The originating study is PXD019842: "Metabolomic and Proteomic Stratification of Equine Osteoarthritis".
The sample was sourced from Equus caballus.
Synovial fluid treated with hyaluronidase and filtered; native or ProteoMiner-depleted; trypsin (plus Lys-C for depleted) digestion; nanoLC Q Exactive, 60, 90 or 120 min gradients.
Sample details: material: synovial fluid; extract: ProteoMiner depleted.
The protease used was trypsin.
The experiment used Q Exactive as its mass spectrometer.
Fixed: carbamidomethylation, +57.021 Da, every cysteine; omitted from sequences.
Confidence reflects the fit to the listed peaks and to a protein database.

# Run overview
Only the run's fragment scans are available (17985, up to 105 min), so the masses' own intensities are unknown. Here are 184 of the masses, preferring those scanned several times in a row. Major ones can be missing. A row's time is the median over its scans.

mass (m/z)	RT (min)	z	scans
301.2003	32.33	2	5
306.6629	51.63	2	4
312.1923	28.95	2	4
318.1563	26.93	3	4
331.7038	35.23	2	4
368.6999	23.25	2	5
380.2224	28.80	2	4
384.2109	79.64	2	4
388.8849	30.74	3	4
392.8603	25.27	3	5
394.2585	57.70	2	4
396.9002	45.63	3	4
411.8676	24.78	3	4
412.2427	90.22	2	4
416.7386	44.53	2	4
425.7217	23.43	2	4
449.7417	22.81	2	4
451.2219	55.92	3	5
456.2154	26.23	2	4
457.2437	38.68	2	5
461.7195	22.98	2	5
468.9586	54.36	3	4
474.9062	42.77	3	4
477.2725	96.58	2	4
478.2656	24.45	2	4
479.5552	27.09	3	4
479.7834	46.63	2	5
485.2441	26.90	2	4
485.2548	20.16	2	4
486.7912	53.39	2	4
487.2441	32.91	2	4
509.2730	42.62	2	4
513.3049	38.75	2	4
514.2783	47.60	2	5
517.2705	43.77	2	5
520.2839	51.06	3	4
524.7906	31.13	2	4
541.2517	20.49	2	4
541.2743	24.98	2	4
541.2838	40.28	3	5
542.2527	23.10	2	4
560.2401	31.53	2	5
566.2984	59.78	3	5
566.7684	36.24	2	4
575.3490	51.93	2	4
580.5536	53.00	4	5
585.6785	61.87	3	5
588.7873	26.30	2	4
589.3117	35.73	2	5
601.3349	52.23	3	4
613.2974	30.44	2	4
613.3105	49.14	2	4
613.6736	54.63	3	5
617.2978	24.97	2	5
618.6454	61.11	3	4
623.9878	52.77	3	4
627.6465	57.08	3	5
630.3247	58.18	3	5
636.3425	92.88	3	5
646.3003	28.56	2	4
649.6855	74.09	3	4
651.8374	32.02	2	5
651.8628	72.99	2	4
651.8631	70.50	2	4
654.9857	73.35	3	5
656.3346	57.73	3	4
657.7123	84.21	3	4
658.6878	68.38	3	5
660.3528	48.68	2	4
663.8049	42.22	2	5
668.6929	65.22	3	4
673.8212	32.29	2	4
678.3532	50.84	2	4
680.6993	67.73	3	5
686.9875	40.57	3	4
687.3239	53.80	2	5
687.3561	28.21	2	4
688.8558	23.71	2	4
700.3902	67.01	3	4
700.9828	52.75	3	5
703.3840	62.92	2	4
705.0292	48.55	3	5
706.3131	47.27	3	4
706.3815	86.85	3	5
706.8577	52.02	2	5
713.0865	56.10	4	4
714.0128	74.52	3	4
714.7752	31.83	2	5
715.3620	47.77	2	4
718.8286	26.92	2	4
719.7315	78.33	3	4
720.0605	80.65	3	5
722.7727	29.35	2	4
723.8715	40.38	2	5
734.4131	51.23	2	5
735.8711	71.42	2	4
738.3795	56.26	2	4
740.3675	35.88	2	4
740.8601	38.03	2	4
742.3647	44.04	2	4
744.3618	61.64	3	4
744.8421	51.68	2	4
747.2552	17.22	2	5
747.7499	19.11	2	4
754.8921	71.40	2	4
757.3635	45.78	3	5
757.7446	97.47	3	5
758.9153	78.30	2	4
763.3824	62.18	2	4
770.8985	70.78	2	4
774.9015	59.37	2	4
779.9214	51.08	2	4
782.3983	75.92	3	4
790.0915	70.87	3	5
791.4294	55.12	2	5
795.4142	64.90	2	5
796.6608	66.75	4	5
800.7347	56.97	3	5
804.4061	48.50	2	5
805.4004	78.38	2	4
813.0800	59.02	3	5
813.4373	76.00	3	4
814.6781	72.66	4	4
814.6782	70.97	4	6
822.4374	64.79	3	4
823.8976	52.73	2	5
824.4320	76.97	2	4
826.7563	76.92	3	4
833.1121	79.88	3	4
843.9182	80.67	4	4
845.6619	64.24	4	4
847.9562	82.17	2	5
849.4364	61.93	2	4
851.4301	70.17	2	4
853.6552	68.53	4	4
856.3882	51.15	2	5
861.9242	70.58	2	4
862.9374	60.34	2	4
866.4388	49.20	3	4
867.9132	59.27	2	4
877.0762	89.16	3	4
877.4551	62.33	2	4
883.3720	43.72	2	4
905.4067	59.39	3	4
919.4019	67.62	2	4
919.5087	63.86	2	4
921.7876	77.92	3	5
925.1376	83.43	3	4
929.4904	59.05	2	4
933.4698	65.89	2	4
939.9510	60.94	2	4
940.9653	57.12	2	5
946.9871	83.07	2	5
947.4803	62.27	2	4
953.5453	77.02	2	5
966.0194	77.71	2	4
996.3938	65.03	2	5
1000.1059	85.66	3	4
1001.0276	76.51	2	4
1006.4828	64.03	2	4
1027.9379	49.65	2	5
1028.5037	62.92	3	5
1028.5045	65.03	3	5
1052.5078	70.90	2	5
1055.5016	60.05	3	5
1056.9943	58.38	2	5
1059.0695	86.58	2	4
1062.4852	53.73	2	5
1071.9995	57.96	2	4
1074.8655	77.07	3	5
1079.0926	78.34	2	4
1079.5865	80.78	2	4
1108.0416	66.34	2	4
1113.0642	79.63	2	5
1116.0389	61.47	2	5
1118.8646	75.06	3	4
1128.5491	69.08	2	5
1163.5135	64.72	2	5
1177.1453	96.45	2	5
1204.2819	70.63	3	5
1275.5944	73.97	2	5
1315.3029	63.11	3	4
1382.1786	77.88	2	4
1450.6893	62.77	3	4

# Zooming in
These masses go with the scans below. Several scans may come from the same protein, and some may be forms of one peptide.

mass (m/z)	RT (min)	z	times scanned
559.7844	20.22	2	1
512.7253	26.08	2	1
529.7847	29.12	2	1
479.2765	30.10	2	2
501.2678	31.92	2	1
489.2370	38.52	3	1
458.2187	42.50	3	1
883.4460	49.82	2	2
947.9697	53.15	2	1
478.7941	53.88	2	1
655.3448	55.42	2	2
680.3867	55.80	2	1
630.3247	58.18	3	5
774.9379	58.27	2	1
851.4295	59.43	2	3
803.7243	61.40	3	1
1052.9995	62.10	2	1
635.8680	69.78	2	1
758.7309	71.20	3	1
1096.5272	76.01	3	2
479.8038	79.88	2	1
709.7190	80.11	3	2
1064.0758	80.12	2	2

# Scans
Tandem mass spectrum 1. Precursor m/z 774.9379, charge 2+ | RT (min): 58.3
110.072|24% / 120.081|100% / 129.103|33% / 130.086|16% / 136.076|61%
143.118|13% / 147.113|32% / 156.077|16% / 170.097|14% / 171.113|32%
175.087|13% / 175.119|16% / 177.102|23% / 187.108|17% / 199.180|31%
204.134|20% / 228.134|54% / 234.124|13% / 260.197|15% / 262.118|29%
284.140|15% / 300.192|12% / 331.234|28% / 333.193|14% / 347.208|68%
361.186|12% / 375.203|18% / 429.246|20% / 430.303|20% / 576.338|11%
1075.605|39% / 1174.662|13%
Sequence: LGGFVSTQDTIVALK
Posterior probability: 99%
Protein: CD109 antigen (CD109, A0A3Q2H3X2)
Annotated peaks: 147.113 y1, 260.197 y2, 331.234 y3, 430.303 y4, 1075.605 y10, 1174.662 y11, 171.113 b2, 228.134 b3, 375.203 b4, 129.103 y1-18, 130.086 y1-17, 143.118 a2, 347.208 a4, 187.108 int(VS), 262.118 int(GGF), 361.186 int(GGFV), 120.081 immonium F

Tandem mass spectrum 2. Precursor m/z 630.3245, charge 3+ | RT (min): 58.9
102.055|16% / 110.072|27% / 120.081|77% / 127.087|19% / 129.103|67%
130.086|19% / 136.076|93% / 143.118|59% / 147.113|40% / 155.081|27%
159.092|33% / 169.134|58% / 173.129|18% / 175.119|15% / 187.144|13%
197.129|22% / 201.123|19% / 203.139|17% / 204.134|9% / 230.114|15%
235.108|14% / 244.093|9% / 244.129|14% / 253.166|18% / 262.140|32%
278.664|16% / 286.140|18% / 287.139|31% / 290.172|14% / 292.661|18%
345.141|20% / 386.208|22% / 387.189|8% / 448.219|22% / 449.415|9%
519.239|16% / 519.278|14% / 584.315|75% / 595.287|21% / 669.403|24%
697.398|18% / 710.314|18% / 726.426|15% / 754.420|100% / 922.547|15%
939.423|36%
Sequence: unidentified

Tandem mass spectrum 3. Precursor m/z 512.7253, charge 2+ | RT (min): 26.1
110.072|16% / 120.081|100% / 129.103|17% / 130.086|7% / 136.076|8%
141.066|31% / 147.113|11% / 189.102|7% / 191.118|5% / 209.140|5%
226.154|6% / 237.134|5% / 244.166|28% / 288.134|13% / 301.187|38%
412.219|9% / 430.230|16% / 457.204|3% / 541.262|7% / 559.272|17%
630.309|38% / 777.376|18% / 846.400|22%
Sequence: ACFSEEGPK
Posterior probability: 99%
Protein: Afamin (AFM, F7B3I5)
Annotated peaks: 147.113 y1, 244.166 y2, 301.187 y3, 430.230 y4, 559.272 y5, 129.103 y1-18, 130.086 y1-17, 226.154 y2-18, 412.219 y4-18, 541.262 y5-18, 120.081 immonium F

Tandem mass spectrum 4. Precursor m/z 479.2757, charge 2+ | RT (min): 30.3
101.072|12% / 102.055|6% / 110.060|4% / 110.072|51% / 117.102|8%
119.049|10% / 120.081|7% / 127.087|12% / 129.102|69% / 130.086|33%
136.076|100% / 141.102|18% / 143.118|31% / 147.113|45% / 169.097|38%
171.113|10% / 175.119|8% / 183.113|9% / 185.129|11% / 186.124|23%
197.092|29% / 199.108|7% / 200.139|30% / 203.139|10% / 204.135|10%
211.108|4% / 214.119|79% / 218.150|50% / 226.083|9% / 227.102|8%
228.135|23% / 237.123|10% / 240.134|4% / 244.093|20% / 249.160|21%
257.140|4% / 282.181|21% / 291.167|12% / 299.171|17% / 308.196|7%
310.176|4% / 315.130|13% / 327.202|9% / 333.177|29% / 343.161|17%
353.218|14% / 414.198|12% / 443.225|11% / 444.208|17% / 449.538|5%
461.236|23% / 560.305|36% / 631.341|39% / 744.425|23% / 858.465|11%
Sequence: VNLAVQDAK
Posterior probability: 90%
Protein: 4-trimethylaminobutyraldehyde dehydrogenase (ALDH9A1, A0A5F5PK95)
Annotated peaks: 147.113 y1, 218.150 y2, 333.177 y3, 461.236 y4, 560.305 y5, 631.341 y6, 744.425 y7, 858.465 y8, 214.119 b2, 327.202 b3, 129.102 y1-18, 130.086 y1-17, 200.139 y2-18, 443.225 y4-18, 444.208 y4-17, 197.092 b2-17, 310.176 b3-17, 186.124 a2, 143.118 int(AV-28), 171.113 int(AV), 185.129 int(LA), 228.135 int(NL), 244.093 int(QD), 299.171 int(NLA), 315.130 int(QDA), 343.161 int(VQD), 414.198 int(AVQD), 101.072 immonium Q

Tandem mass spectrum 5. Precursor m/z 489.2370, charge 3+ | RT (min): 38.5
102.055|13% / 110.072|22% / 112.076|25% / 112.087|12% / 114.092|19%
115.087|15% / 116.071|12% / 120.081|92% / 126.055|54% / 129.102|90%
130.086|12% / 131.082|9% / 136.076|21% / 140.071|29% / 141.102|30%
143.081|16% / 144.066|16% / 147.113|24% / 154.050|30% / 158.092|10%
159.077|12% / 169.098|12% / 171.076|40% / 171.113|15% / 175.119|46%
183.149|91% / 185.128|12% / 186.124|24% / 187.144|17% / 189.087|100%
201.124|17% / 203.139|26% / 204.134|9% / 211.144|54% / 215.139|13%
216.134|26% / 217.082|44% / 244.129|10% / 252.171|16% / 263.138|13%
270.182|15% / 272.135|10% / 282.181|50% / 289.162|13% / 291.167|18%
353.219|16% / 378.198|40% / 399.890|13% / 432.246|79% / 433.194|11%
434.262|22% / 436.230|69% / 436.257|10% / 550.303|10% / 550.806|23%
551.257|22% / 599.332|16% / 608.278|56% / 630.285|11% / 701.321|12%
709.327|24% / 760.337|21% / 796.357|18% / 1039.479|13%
Sequence: SEPLAATSTGDFNR
Posterior probability: 99%
Protein: Thrombospondin-4 (THBS4, F7E0P3)
Annotated peaks: 175.119 y1, 289.162 y2, 436.230 y3, 551.257 y4, 608.278 y5, 709.327 y6, 796.357 y7, 1039.479 y10, 217.082 b2, 158.092 y1-17, 272.135 y2-17, 189.087 a2, 244.129 int(AAT), 282.181 int(PLA), 353.219 int(PLAA), 102.055 immonium E, 112.087 immonium R-17, 120.081 immonium F

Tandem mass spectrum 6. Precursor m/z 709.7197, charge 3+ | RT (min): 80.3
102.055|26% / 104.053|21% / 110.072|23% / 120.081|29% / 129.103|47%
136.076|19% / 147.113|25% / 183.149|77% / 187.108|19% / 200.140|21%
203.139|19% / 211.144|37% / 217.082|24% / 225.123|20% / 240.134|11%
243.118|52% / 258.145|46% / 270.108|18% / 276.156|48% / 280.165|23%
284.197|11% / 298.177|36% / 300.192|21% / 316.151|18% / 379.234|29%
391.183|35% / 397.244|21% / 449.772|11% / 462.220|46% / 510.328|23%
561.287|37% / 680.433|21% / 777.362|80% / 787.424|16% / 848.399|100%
Sequence: LGIPISVLMGANIASEVADEK
Posterior probability: 90%
Protein: Glycerol-3-phosphate dehydrogenase [NAD(+)] (GPD1, A0A3Q2HV72)
Annotated peaks: 147.113 y1, 276.156 y2, 391.183 y3, 462.220 y4, 561.287 y5, 777.362 y7, 848.399 y8, 284.197 b3, 680.433 b7, 129.103 y1-18, 258.145 y2-18, 183.149 int(IP-28), 187.108 int(SV), 211.144 int(IP), 217.082 int(SE), 280.165 int(PIS-18), 298.177 int(PIS), 300.192 int(ISV), 316.151 int(SEV), 397.244 int(PISV), 510.328 int(PISVL), 102.055 immonium E, 104.053 immonium M

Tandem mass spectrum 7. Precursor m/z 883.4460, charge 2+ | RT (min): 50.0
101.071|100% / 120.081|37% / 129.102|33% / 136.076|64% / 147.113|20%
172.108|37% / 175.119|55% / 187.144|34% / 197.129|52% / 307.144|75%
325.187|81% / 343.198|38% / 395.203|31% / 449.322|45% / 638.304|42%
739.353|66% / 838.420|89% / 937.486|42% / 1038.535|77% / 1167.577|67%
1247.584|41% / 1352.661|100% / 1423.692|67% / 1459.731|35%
Sequence: LTQAGQETVVTGWGYR
Posterior probability: 99%
Protein: Vitamin K-dependent protein C (PROC, A0A3Q2HDL4)
Annotated peaks: 175.119 y1, 395.203 y3, 638.304 y5, 739.353 y6, 838.420 y7, 937.486 y8, 1038.535 y9, 1167.577 y10, 1352.661 y12, 1423.692 y13, 343.198 b3, 197.129 b2-18, 325.187 b3-18, 187.144 a2, 101.071 immonium Q, 136.076 immonium Y

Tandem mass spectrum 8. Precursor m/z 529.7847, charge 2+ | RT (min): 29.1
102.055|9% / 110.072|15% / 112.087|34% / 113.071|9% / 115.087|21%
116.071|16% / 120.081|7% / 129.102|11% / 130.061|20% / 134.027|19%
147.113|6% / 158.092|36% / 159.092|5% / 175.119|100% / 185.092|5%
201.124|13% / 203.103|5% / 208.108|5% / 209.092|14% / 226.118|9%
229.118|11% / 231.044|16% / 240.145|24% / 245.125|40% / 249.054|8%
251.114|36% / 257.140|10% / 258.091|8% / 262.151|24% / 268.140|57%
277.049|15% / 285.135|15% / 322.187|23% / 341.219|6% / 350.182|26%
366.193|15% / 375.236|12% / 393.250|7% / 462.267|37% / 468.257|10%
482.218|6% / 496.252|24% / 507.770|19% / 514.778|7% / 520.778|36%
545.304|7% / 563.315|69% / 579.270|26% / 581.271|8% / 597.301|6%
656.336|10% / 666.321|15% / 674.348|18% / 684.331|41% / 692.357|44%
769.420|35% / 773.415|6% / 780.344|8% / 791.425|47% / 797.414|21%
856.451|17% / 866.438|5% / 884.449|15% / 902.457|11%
Sequence: (pyro)-QRVETSISR
Posterior probability: 99%
Protein: C4a anaphylatoxin (LOC100059239, A0A9L0R7H5)
Annotated peaks: 175.119 y1, 262.151 y2, 375.236 y3, 462.267 y4, 563.315 y5, 692.357 y6, 791.425 y7, 268.140 b2, 496.252 b4, 597.301 b5, 684.331 b6, 797.414 b7, 884.449 b8, 158.092 y1-17, 245.125 y2-17, 545.304 y5-18, 674.348 y6-18, 773.415 y7-18, 251.114 b2-17, 350.182 b3-17, 666.321 b6-18, 866.438 b8-18, 240.145 a2, 468.257 a4, 656.336 a6, 769.420 a7, 856.451 a8, 520.778 prec-18^2+, 201.124 int(SI), 229.118 int(VE), 102.055 immonium E, 112.087 immonium R-17

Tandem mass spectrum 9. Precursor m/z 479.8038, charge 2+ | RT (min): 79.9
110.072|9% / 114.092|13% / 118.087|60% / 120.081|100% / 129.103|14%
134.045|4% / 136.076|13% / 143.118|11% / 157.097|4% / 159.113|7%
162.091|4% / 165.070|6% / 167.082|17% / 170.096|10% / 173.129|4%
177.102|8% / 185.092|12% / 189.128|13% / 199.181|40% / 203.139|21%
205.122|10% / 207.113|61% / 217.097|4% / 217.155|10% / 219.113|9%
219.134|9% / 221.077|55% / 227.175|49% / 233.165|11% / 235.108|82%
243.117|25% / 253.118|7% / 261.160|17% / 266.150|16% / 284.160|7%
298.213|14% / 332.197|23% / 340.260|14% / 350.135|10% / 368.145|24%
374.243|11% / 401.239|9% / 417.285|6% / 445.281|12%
Sequence: LLLFAPSVV
Posterior probability: 98%
Protein: C4a anaphylatoxin (LOC100059239, A0A9L0R7H5)
Annotated peaks: 118.087 y1, 217.155 y2, 401.239 y4, 227.175 b2, 340.260 b3, 199.181 a2, 266.150 int(PSV-18), 284.160 int(PSV), 332.197 int(LFA), 374.243 int(LLF), 445.281 int(LLFA), 120.081 immonium F

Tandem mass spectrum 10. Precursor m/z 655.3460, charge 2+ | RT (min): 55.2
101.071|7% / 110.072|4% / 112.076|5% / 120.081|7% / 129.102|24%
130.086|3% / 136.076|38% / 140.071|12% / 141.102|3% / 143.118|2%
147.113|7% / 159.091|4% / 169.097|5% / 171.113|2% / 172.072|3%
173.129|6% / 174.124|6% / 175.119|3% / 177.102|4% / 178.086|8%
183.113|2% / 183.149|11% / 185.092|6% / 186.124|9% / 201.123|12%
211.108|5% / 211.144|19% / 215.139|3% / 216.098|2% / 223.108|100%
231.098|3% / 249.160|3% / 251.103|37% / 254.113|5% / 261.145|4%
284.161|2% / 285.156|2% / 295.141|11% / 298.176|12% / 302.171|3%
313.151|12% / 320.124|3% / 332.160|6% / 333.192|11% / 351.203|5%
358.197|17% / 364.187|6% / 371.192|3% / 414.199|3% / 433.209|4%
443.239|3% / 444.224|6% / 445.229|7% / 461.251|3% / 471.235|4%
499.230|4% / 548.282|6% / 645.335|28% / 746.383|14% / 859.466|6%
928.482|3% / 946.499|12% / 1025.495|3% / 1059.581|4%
Sequence: SYLSLTPSQWK
Posterior probability: 99%
Protein: Immmunoglobulin lambda light chain variable region (IGL, A0A0A1E981)
Annotated peaks: 147.113 y1, 333.192 y2, 461.251 y3, 548.282 y4, 645.335 y5, 746.383 y6, 859.466 y7, 946.499 y8, 1059.581 y9, 251.103 b2, 364.187 b3, 129.102 y1-18, 130.086 y1-17, 443.239 y3-18, 444.224 y3-17, 928.482 y8-18, 433.209 b4-18, 223.108 a2, 173.129 int(LS-28), 183.113 int(LS-18), 185.092 int(PS), 201.123 int(LS), 215.139 int(LT), 216.098 int(SQ), 284.161 int(SLT-18), 295.141 int(PSQ-18), 302.171 int(SLT), 313.151 int(PSQ), 414.199 int(TPSQ), 499.230 int(PSQW), 101.071 immonium Q, 136.076 immonium Y, 159.091 immonium W

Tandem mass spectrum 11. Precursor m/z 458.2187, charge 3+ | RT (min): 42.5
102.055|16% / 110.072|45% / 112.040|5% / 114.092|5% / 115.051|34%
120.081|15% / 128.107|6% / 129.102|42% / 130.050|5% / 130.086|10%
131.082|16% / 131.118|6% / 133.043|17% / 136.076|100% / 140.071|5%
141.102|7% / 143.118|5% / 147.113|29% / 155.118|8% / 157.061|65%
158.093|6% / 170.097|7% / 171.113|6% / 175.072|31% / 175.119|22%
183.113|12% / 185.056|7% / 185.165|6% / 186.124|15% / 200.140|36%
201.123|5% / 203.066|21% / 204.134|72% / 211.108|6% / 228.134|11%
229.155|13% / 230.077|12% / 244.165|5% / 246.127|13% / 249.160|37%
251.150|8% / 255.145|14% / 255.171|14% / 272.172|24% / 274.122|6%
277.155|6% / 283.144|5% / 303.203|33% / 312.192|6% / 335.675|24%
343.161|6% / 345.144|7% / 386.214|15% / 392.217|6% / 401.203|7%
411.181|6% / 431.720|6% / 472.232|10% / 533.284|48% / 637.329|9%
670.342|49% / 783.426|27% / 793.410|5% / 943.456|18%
Sequence: SDNLCLHFNPR
Posterior probability: 99%
Protein: Galectin (A0A9L0STW5)
Annotated peaks: 175.119 y1, 272.172 y2, 386.214 y3, 533.284 y4, 670.342 y5, 335.675 y5^2+, 783.426 y6, 392.217 y6^2+, 943.456 y7, 472.232 y7^2+, 203.066 b2, 158.093 y1-17, 255.145 y2-17, 185.056 b2-18, 175.072 a2, 343.161 int(DNL), 411.181 int(CLH), 110.072 immonium H, 120.081 immonium F, 133.043 immonium C(cam)

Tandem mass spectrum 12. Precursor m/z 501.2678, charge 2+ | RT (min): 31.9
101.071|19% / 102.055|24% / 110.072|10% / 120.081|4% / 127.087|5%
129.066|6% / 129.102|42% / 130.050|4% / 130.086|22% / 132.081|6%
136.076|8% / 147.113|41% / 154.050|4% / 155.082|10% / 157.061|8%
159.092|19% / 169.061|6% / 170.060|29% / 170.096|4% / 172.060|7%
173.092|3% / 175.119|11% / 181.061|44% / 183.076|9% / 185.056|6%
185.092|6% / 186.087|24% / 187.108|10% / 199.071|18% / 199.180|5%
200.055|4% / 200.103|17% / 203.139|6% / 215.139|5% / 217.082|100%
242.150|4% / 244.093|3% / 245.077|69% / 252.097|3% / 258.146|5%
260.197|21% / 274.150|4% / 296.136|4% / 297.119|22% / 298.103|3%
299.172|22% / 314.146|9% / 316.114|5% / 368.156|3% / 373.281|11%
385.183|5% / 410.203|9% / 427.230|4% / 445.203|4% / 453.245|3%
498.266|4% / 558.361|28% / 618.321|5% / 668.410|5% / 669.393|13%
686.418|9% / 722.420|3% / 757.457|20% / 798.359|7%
Sequence: DEAQGQLLK
Posterior probability: 99%
Protein: Glycerol-3-phosphate dehydrogenase [NAD(+)] (GPD1, A0A3Q2HV72)
Annotated peaks: 147.113 y1, 260.197 y2, 373.281 y3, 558.361 y5, 686.418 y6, 757.457 y7, 245.077 b2, 316.114 b3, 129.102 y1-18, 130.086 y1-17, 669.393 y6-17, 298.103 b3-18, 217.082 a2, 186.087 int(QG), 200.103 int(AQ), 242.150 int(QL), 299.172 int(GQL), 314.146 int(QGQ), 385.183 int(AQGQ), 427.230 int(QGQL), 101.071 immonium Q, 102.055 immonium E

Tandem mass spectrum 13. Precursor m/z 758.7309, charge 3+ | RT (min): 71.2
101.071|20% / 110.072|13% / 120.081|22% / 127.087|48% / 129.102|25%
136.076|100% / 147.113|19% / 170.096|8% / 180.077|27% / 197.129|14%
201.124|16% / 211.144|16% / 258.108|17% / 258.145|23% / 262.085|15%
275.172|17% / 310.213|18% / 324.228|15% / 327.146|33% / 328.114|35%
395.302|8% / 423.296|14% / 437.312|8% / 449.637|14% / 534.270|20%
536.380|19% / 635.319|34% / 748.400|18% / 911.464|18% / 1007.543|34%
Sequence: VPLILGSPDDVQEYLTCVQK
Posterior probability: 99%
Protein: a variant or close relative of Fructose-1,6-bisphosphatase 1 (FBP1, A0A3Q2H071)
Annotated peaks: 147.113 y1, 275.172 y2, 534.270 y4, 635.319 y5, 748.400 y6, 911.464 y7, 197.129 b2, 310.213 b3, 423.296 b4, 536.380 b5, 1007.543 b10, 129.102 y1-18, 258.145 y2-17, 395.302 a4, 211.144 int(PL), 258.108 int(QE), 262.085 int(TC), 324.228 int(PLI), 328.114 int(PDD), 437.312 int(PLIL), 101.071 immonium Q, 136.076 immonium Y

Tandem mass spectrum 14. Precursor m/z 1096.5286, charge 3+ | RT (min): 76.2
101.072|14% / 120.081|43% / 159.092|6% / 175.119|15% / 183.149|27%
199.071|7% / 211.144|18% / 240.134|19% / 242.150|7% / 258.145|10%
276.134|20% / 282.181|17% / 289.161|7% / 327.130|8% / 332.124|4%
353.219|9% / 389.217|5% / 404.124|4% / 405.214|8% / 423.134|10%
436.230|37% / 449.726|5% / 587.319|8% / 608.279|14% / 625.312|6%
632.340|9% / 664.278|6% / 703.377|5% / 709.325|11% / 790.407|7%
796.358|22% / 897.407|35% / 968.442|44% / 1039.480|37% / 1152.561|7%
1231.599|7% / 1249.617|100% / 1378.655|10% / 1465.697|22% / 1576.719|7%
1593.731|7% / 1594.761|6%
Relative to scan 5, the neutral mass is about 1821.87 Da heavier. The peaks in common include that scan's y1, y2, y3, y5, y6, y7 and y10.
Sequence: GSLFQVASLQDCFLQQSEPLAATSTGDFNR
Posterior probability: 99%
Protein: Thrombospondin-4 (THBS4, F7E0P3)
Annotated peaks: 175.119 y1, 289.161 y2, 436.230 y3, 276.134 y4^2+, 608.279 y5, 709.325 y6, 796.358 y7, 897.407 y8, 968.442 y9, 1039.480 y10, 1152.561 y11, 1249.617 y12, 625.312 y12^2+, 1378.655 y13, 1465.697 y14, 258.145 b3, 405.214 b4, 632.340 b6, 703.377 b7, 790.407 b8, 1231.599 y12-18, 1576.719 y15-17, 240.134 b3-18, 183.149 int(PL-28), 211.144 int(PL), 242.150 int(LQ), 282.181 int(PLA), 353.219 int(PLAA), 389.217 int(LFQ), 404.124 int(QDC), 423.134 int(DCF), 101.072 immonium Q, 120.081 immonium F

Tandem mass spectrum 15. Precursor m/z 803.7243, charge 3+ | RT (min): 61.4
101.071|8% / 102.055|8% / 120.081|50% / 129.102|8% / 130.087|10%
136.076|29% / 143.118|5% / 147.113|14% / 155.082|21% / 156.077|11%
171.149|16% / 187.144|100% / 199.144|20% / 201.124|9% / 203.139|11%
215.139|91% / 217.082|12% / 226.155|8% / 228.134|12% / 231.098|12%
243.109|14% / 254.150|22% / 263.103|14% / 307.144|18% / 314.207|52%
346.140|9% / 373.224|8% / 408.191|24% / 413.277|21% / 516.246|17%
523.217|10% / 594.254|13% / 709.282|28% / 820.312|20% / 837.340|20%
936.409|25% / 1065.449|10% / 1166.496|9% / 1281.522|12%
Sequence: TIVVVDTPGVFDTEVQDADTCK
Posterior probability: 99%
Protein: AIG1-type G domain-containing protein (F7BTI3)
Annotated peaks: 147.113 y1, 307.144 y2, 408.191 y3, 523.217 y4, 594.254 y5, 709.282 y6, 837.340 y7, 936.409 y8, 1065.449 y9, 1166.496 y10, 1281.522 y11, 215.139 b2, 314.207 b3, 413.277 b4, 129.102 y1-18, 130.087 y1-17, 346.140 y6-18^2+, 820.312 y7-17, 187.144 a2, 155.082 int(PG), 171.149 int(VV-28), 199.144 int(VV), 217.082 int(DT), 228.134 int(VQ), 231.098 int(TE), 254.150 int(PGV), 263.103 int(FD), 516.246 int(PGVFD), 101.071 immonium Q, 102.055 immonium E, 120.081 immonium F

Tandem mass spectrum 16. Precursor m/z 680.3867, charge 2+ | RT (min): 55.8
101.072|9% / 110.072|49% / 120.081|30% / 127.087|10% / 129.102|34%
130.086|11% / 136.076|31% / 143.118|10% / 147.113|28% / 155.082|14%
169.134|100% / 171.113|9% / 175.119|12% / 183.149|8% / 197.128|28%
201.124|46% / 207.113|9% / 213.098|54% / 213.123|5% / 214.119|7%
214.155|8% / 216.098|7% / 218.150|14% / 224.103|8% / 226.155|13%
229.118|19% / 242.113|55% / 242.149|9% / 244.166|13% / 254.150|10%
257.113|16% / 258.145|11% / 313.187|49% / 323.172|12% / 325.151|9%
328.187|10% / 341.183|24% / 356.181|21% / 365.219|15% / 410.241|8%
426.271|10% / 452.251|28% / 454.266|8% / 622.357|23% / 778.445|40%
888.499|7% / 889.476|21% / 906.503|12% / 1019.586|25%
Sequence: SGPVLQGVGISFAK
Posterior probability: 99%
Protein: Thrombospondin-4 (THBS4, F7E0P3)
Annotated peaks: 147.113 y1, 218.150 y2, 365.219 y3, 452.251 y4, 622.357 y6, 778.445 y8, 906.503 y9, 1019.586 y10, 242.113 b3, 341.183 b4, 454.266 b5, 129.102 y1-18, 130.086 y1-17, 201.124 y2-17, 888.499 y9-18, 889.476 y9-17, 224.103 b3-18, 323.172 b4-18, 214.119 a3, 313.187 a4, 426.271 a5, 127.087 int(GP-28), 143.118 int(GI-28), 155.082 int(GP), 169.134 int(PV-28), 171.113 int(GI), 197.128 int(PV), 214.155 int(LQ-28), 242.149 int(LQ), 254.150 int(GPV), 258.145 int(GIS), 101.072 immonium Q, 120.081 immonium F

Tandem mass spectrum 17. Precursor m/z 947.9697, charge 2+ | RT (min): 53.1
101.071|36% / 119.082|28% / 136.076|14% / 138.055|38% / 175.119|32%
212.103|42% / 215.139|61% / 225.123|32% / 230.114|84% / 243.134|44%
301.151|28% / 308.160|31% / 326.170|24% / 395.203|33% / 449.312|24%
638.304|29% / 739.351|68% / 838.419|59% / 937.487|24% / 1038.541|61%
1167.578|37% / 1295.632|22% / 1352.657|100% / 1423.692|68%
Compared with scan 7, this peptide measures about 129.05 Da heavier. Recurring here: that scan's y5, y6, y7, y8, y9, y10, y12 and y13.
Sequence: ELTQAGQETVVTGWGYR
Posterior probability: 99%
Protein: Vitamin K-dependent protein C (PROC, A0A3Q2HDL4)
Annotated peaks: 175.119 y1, 395.203 y3, 638.304 y5, 739.351 y6, 838.419 y7, 937.487 y8, 1038.541 y9, 1167.578 y10, 1295.632 y11, 1352.657 y12, 1423.692 y13, 243.134 b2, 225.123 b2-18, 326.170 b3-18, 215.139 a2, 212.103 int(TQ-18), 230.114 int(TQ), 301.151 int(TQA), 101.071 immonium Q, 136.076 immonium Y

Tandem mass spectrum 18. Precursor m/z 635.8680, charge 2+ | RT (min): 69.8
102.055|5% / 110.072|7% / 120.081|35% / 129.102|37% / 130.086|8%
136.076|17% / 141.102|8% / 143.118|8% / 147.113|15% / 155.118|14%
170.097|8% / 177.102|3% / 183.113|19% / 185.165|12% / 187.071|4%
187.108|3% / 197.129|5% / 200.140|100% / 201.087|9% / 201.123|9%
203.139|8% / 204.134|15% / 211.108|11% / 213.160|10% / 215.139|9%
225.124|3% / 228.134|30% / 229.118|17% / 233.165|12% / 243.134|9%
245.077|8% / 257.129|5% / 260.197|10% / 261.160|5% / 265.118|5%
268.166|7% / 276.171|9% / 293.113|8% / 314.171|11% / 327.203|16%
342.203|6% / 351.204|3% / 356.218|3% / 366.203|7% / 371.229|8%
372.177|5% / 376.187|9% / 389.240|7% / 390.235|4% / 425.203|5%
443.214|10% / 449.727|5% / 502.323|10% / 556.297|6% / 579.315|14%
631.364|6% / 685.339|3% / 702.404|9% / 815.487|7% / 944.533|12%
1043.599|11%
Sequence: NLVELAELELK
Posterior probability: 99%
Protein: Sorting nexin (SNX6, A0A9L0TTN2)
Annotated peaks: 147.113 y1, 260.197 y2, 389.240 y3, 502.323 y4, 631.364 y5, 702.404 y6, 815.487 y7, 944.533 y8, 1043.599 y9, 228.134 b2, 327.203 b3, 129.102 y1-18, 130.086 y1-17, 371.229 y3-18, 211.108 b2-17, 200.140 a2, 314.171 int(ELA), 342.203 int(LVE), 356.218 int(LEL), 372.177 int(ELE), 443.214 int(ELAE), 102.055 immonium E

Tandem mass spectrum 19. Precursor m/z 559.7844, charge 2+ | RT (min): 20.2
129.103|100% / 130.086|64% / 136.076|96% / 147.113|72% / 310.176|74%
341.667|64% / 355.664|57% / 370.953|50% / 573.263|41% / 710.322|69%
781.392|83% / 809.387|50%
Sequence: TEARDHVYK
Posterior probability: 98%
Protein: Complement C1s subcomponent (C1S, A0A9L0SXE9)
Annotated peaks: 147.113 y1, 310.176 y2, 573.263 b5, 710.322 b6, 355.664 b6^2+, 809.387 b7, 129.103 y1-18, 130.086 y1-17, 781.392 a7, 136.076 immonium Y

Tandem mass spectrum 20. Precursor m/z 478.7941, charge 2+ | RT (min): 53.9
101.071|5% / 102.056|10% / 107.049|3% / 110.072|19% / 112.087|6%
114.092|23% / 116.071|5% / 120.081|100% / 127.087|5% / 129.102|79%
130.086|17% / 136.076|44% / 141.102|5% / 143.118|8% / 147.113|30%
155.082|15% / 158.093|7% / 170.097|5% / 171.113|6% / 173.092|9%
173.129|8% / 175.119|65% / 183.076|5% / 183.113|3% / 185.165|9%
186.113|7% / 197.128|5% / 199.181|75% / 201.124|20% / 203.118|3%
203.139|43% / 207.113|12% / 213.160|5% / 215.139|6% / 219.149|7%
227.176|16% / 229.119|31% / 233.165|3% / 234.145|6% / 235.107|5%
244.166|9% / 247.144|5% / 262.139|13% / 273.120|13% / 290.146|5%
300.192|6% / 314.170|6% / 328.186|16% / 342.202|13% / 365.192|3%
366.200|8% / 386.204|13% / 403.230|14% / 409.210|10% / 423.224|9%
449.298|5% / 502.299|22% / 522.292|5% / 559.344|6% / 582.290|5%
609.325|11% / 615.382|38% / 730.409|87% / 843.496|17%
Sequence: IIDLVLDR
Posterior probability: 80%
Alternatives: LIDLVLDR (prob. 15%)
The sequence fits with Ile and with Leu.
Protein: Uncharacterized protein (F7ANC9)
Annotated peaks under the best match: 175.119 y1, 290.146 y2, 403.230 y3, 502.299 y4, 615.382 y5, 730.409 y6, 843.496 y7, 227.176 b2, 342.202 b3, 158.093 y1-17, 273.120 y2-17, 386.204 y3-17, 199.181 a2, 328.186 int(DLV), 112.087 immonium R-17

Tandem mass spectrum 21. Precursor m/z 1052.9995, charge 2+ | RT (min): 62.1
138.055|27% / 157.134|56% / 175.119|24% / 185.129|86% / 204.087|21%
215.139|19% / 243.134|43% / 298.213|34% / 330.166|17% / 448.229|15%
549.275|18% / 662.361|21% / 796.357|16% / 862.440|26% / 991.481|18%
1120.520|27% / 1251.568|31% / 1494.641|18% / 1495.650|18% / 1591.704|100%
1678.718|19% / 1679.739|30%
Sequence: AIIESPGGEMEEAELTSWR
Posterior probability: 99%
Protein: C4a anaphylatoxin (LOC100059239, A0A9L0R7H5)
Annotated peaks: 175.119 y1, 448.229 y3, 549.275 y4, 662.361 y5, 862.440 y7, 991.481 y8, 1120.520 y9, 1251.568 y10, 1494.641 y13, 1591.704 y14, 796.357 y14^2+, 1678.718 y15, 185.129 b2, 298.213 b3, 157.134 a2, 215.139 int(LT), 243.134 int(IE), 330.166 int(IES), 1495.650 y13 isotope

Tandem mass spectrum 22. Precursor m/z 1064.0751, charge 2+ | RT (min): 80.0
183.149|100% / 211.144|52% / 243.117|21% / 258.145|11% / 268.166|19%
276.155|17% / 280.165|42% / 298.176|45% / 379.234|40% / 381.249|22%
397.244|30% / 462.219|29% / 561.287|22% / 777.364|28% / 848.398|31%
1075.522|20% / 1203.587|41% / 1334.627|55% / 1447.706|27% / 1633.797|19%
Same neutral mass as scan 6, in a different charge state and at about the same time. Shared peaks include that scan's y2, y4, y5, y7 and y8.
Sequence: LGIPISVLMGANIASEVADEK
Posterior probability: 98%
Protein: Glycerol-3-phosphate dehydrogenase [NAD(+)] (GPD1, A0A3Q2HV72)
Annotated peaks: 276.155 y2, 462.219 y4, 561.287 y5, 777.364 y7, 848.398 y8, 1075.522 y10, 1203.587 y12, 1334.627 y13, 1447.706 y14, 1633.797 y16, 381.249 b4, 258.145 y2-18, 183.149 int(IP-28), 211.144 int(IP), 268.166 int(GIP), 280.165 int(PIS-18), 298.176 int(PIS), 397.244 int(PISV)

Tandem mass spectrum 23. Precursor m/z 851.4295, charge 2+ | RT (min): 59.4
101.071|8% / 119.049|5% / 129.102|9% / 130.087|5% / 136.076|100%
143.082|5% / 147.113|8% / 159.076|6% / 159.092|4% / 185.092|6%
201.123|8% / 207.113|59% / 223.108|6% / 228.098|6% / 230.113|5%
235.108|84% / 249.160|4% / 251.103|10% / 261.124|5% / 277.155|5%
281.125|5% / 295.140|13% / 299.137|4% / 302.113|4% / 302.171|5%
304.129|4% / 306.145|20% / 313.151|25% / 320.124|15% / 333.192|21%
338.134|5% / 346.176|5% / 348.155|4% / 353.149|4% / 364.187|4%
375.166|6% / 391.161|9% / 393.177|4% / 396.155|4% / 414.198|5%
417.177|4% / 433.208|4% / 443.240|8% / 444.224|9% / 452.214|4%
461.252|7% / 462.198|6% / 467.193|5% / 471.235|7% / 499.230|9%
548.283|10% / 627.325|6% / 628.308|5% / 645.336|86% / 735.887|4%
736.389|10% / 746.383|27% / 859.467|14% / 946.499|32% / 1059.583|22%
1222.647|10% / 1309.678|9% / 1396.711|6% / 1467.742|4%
Relative to scan 10, the neutral mass is about 392.17 Da heavier. The peaks in common include that scan's y2, y3, y4, y5, y6, y7, y8 and y9.
Sequence: YAASSYLSLTPSQWK
Posterior probability: 99%
Protein: Immmunoglobulin lambda light chain variable region (IGL, A0A0A1E981)
Annotated peaks: 147.113 y1, 333.192 y2, 461.252 y3, 548.283 y4, 645.336 y5, 746.383 y6, 859.467 y7, 946.499 y8, 1059.583 y9, 1222.647 y10, 1309.678 y11, 1396.711 y12, 1467.742 y13, 235.108 b2, 306.145 b3, 393.177 b4, 129.102 y1-18, 130.087 y1-17, 443.240 y3-18, 444.224 y3-17, 627.325 y5-18, 628.308 y5-17, 375.166 b4-18, 462.198 b5-18, 207.113 a2, 143.082 int(AA), 159.076 int(AS), 185.092 int(PS), 201.123 int(LS), 223.108 int(SY-28), 230.113 int(AAS), 249.160 int(YL-28), 251.103 int(SY), 277.155 int(YL), 295.140 int(PSQ-18), 302.171 int(SLT), 313.151 int(PSQ), 320.124 int(SSY-18), 338.134 int(SSY), 346.176 int(SYL-18), 364.187 int(SYL), 414.198 int(TPSQ), 499.230 int(PSQW), 101.071 immonium Q, 136.076 immonium Y, 159.092 immonium W

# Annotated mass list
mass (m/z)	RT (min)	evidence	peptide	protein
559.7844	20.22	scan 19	TEARDHVYK	C1S
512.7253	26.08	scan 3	ACFSEEGPK	AFM
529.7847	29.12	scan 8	(pyro)-QRVETSISR	C4a anaphylatoxin (A0A9L0R7H5)
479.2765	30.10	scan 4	VNLAVQDAK	ALDH9A1
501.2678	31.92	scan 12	DEAQGQLLK	GPD1
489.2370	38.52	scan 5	SEPLAATSTGDFNR	THBS4
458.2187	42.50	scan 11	SDNLCLHFNPR	Galectin (A0A9L0STW5)
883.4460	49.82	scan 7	LTQAGQETVVTGWGYR	PROC
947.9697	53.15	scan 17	ELTQAGQETVVTGWGYR	PROC
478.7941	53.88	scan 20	IIDLVLDR (I or L uncertain)	Uncharacterized protein (F7ANC9)
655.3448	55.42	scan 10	SYLSLTPSQWK	IGL
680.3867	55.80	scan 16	SGPVLQGVGISFAK	THBS4
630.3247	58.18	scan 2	no label	-
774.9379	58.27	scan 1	LGGFVSTQDTIVALK	CD109
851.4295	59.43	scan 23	YAASSYLSLTPSQWK	IGL
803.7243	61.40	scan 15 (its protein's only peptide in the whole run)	TIVVVDTPGVFDTEVQDADTCK	AIG1-type G domain-containing protein (F7BTI3) (rests on one peptide)
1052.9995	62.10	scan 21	AIIESPGGEMEEAELTSWR	C4a anaphylatoxin (A0A9L0R7H5)
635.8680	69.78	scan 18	NLVELAELELK	SNX6
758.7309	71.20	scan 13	VPLILGSPDDVQEYLTCVQK	a variant or close relative of FBP1
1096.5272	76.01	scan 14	GSLFQVASLQDCFLQQSEPLAATSTGDFNR	THBS4
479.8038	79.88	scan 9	LLLFAPSVV	C4a anaphylatoxin (A0A9L0R7H5)
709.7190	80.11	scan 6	LGIPISVLMGANIASEVADEK	GPD1
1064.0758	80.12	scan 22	LGIPISVLMGANIASEVADEK	GPD1

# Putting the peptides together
- Scans 5, 14 and 16: 3 peptides of Thrombospondin-4 (THBS4, F7E0P3). These scans cover residues 192-221 and 358-371 of its 961 residues.
- Scans 6, 12 and 22: 2 peptides of Glycerol-3-phosphate dehydrogenase [NAD(+)] (GPD1, A0A3Q2HV72). These scans cover residues 140-160 and 170-178 of its 290 residues.
- Scans 7 and 17: 2 peptides of Vitamin K-dependent protein C (PROC, A0A3Q2HDL4). These scans cover residues 350-366 of its 478 residues.
- Scans 8, 9 and 21: 3 peptides of C4a anaphylatoxin (LOC100059239, A0A9L0R7H5). These scans cover residues 23-31, 343-361 and 1166-1174 of its 1744 residues.
- Scans 10 and 23: 2 peptides of Immmunoglobulin lambda light chain variable region (IGL, A0A0A1E981). These scans cover residues 196-210 of its 225 residues.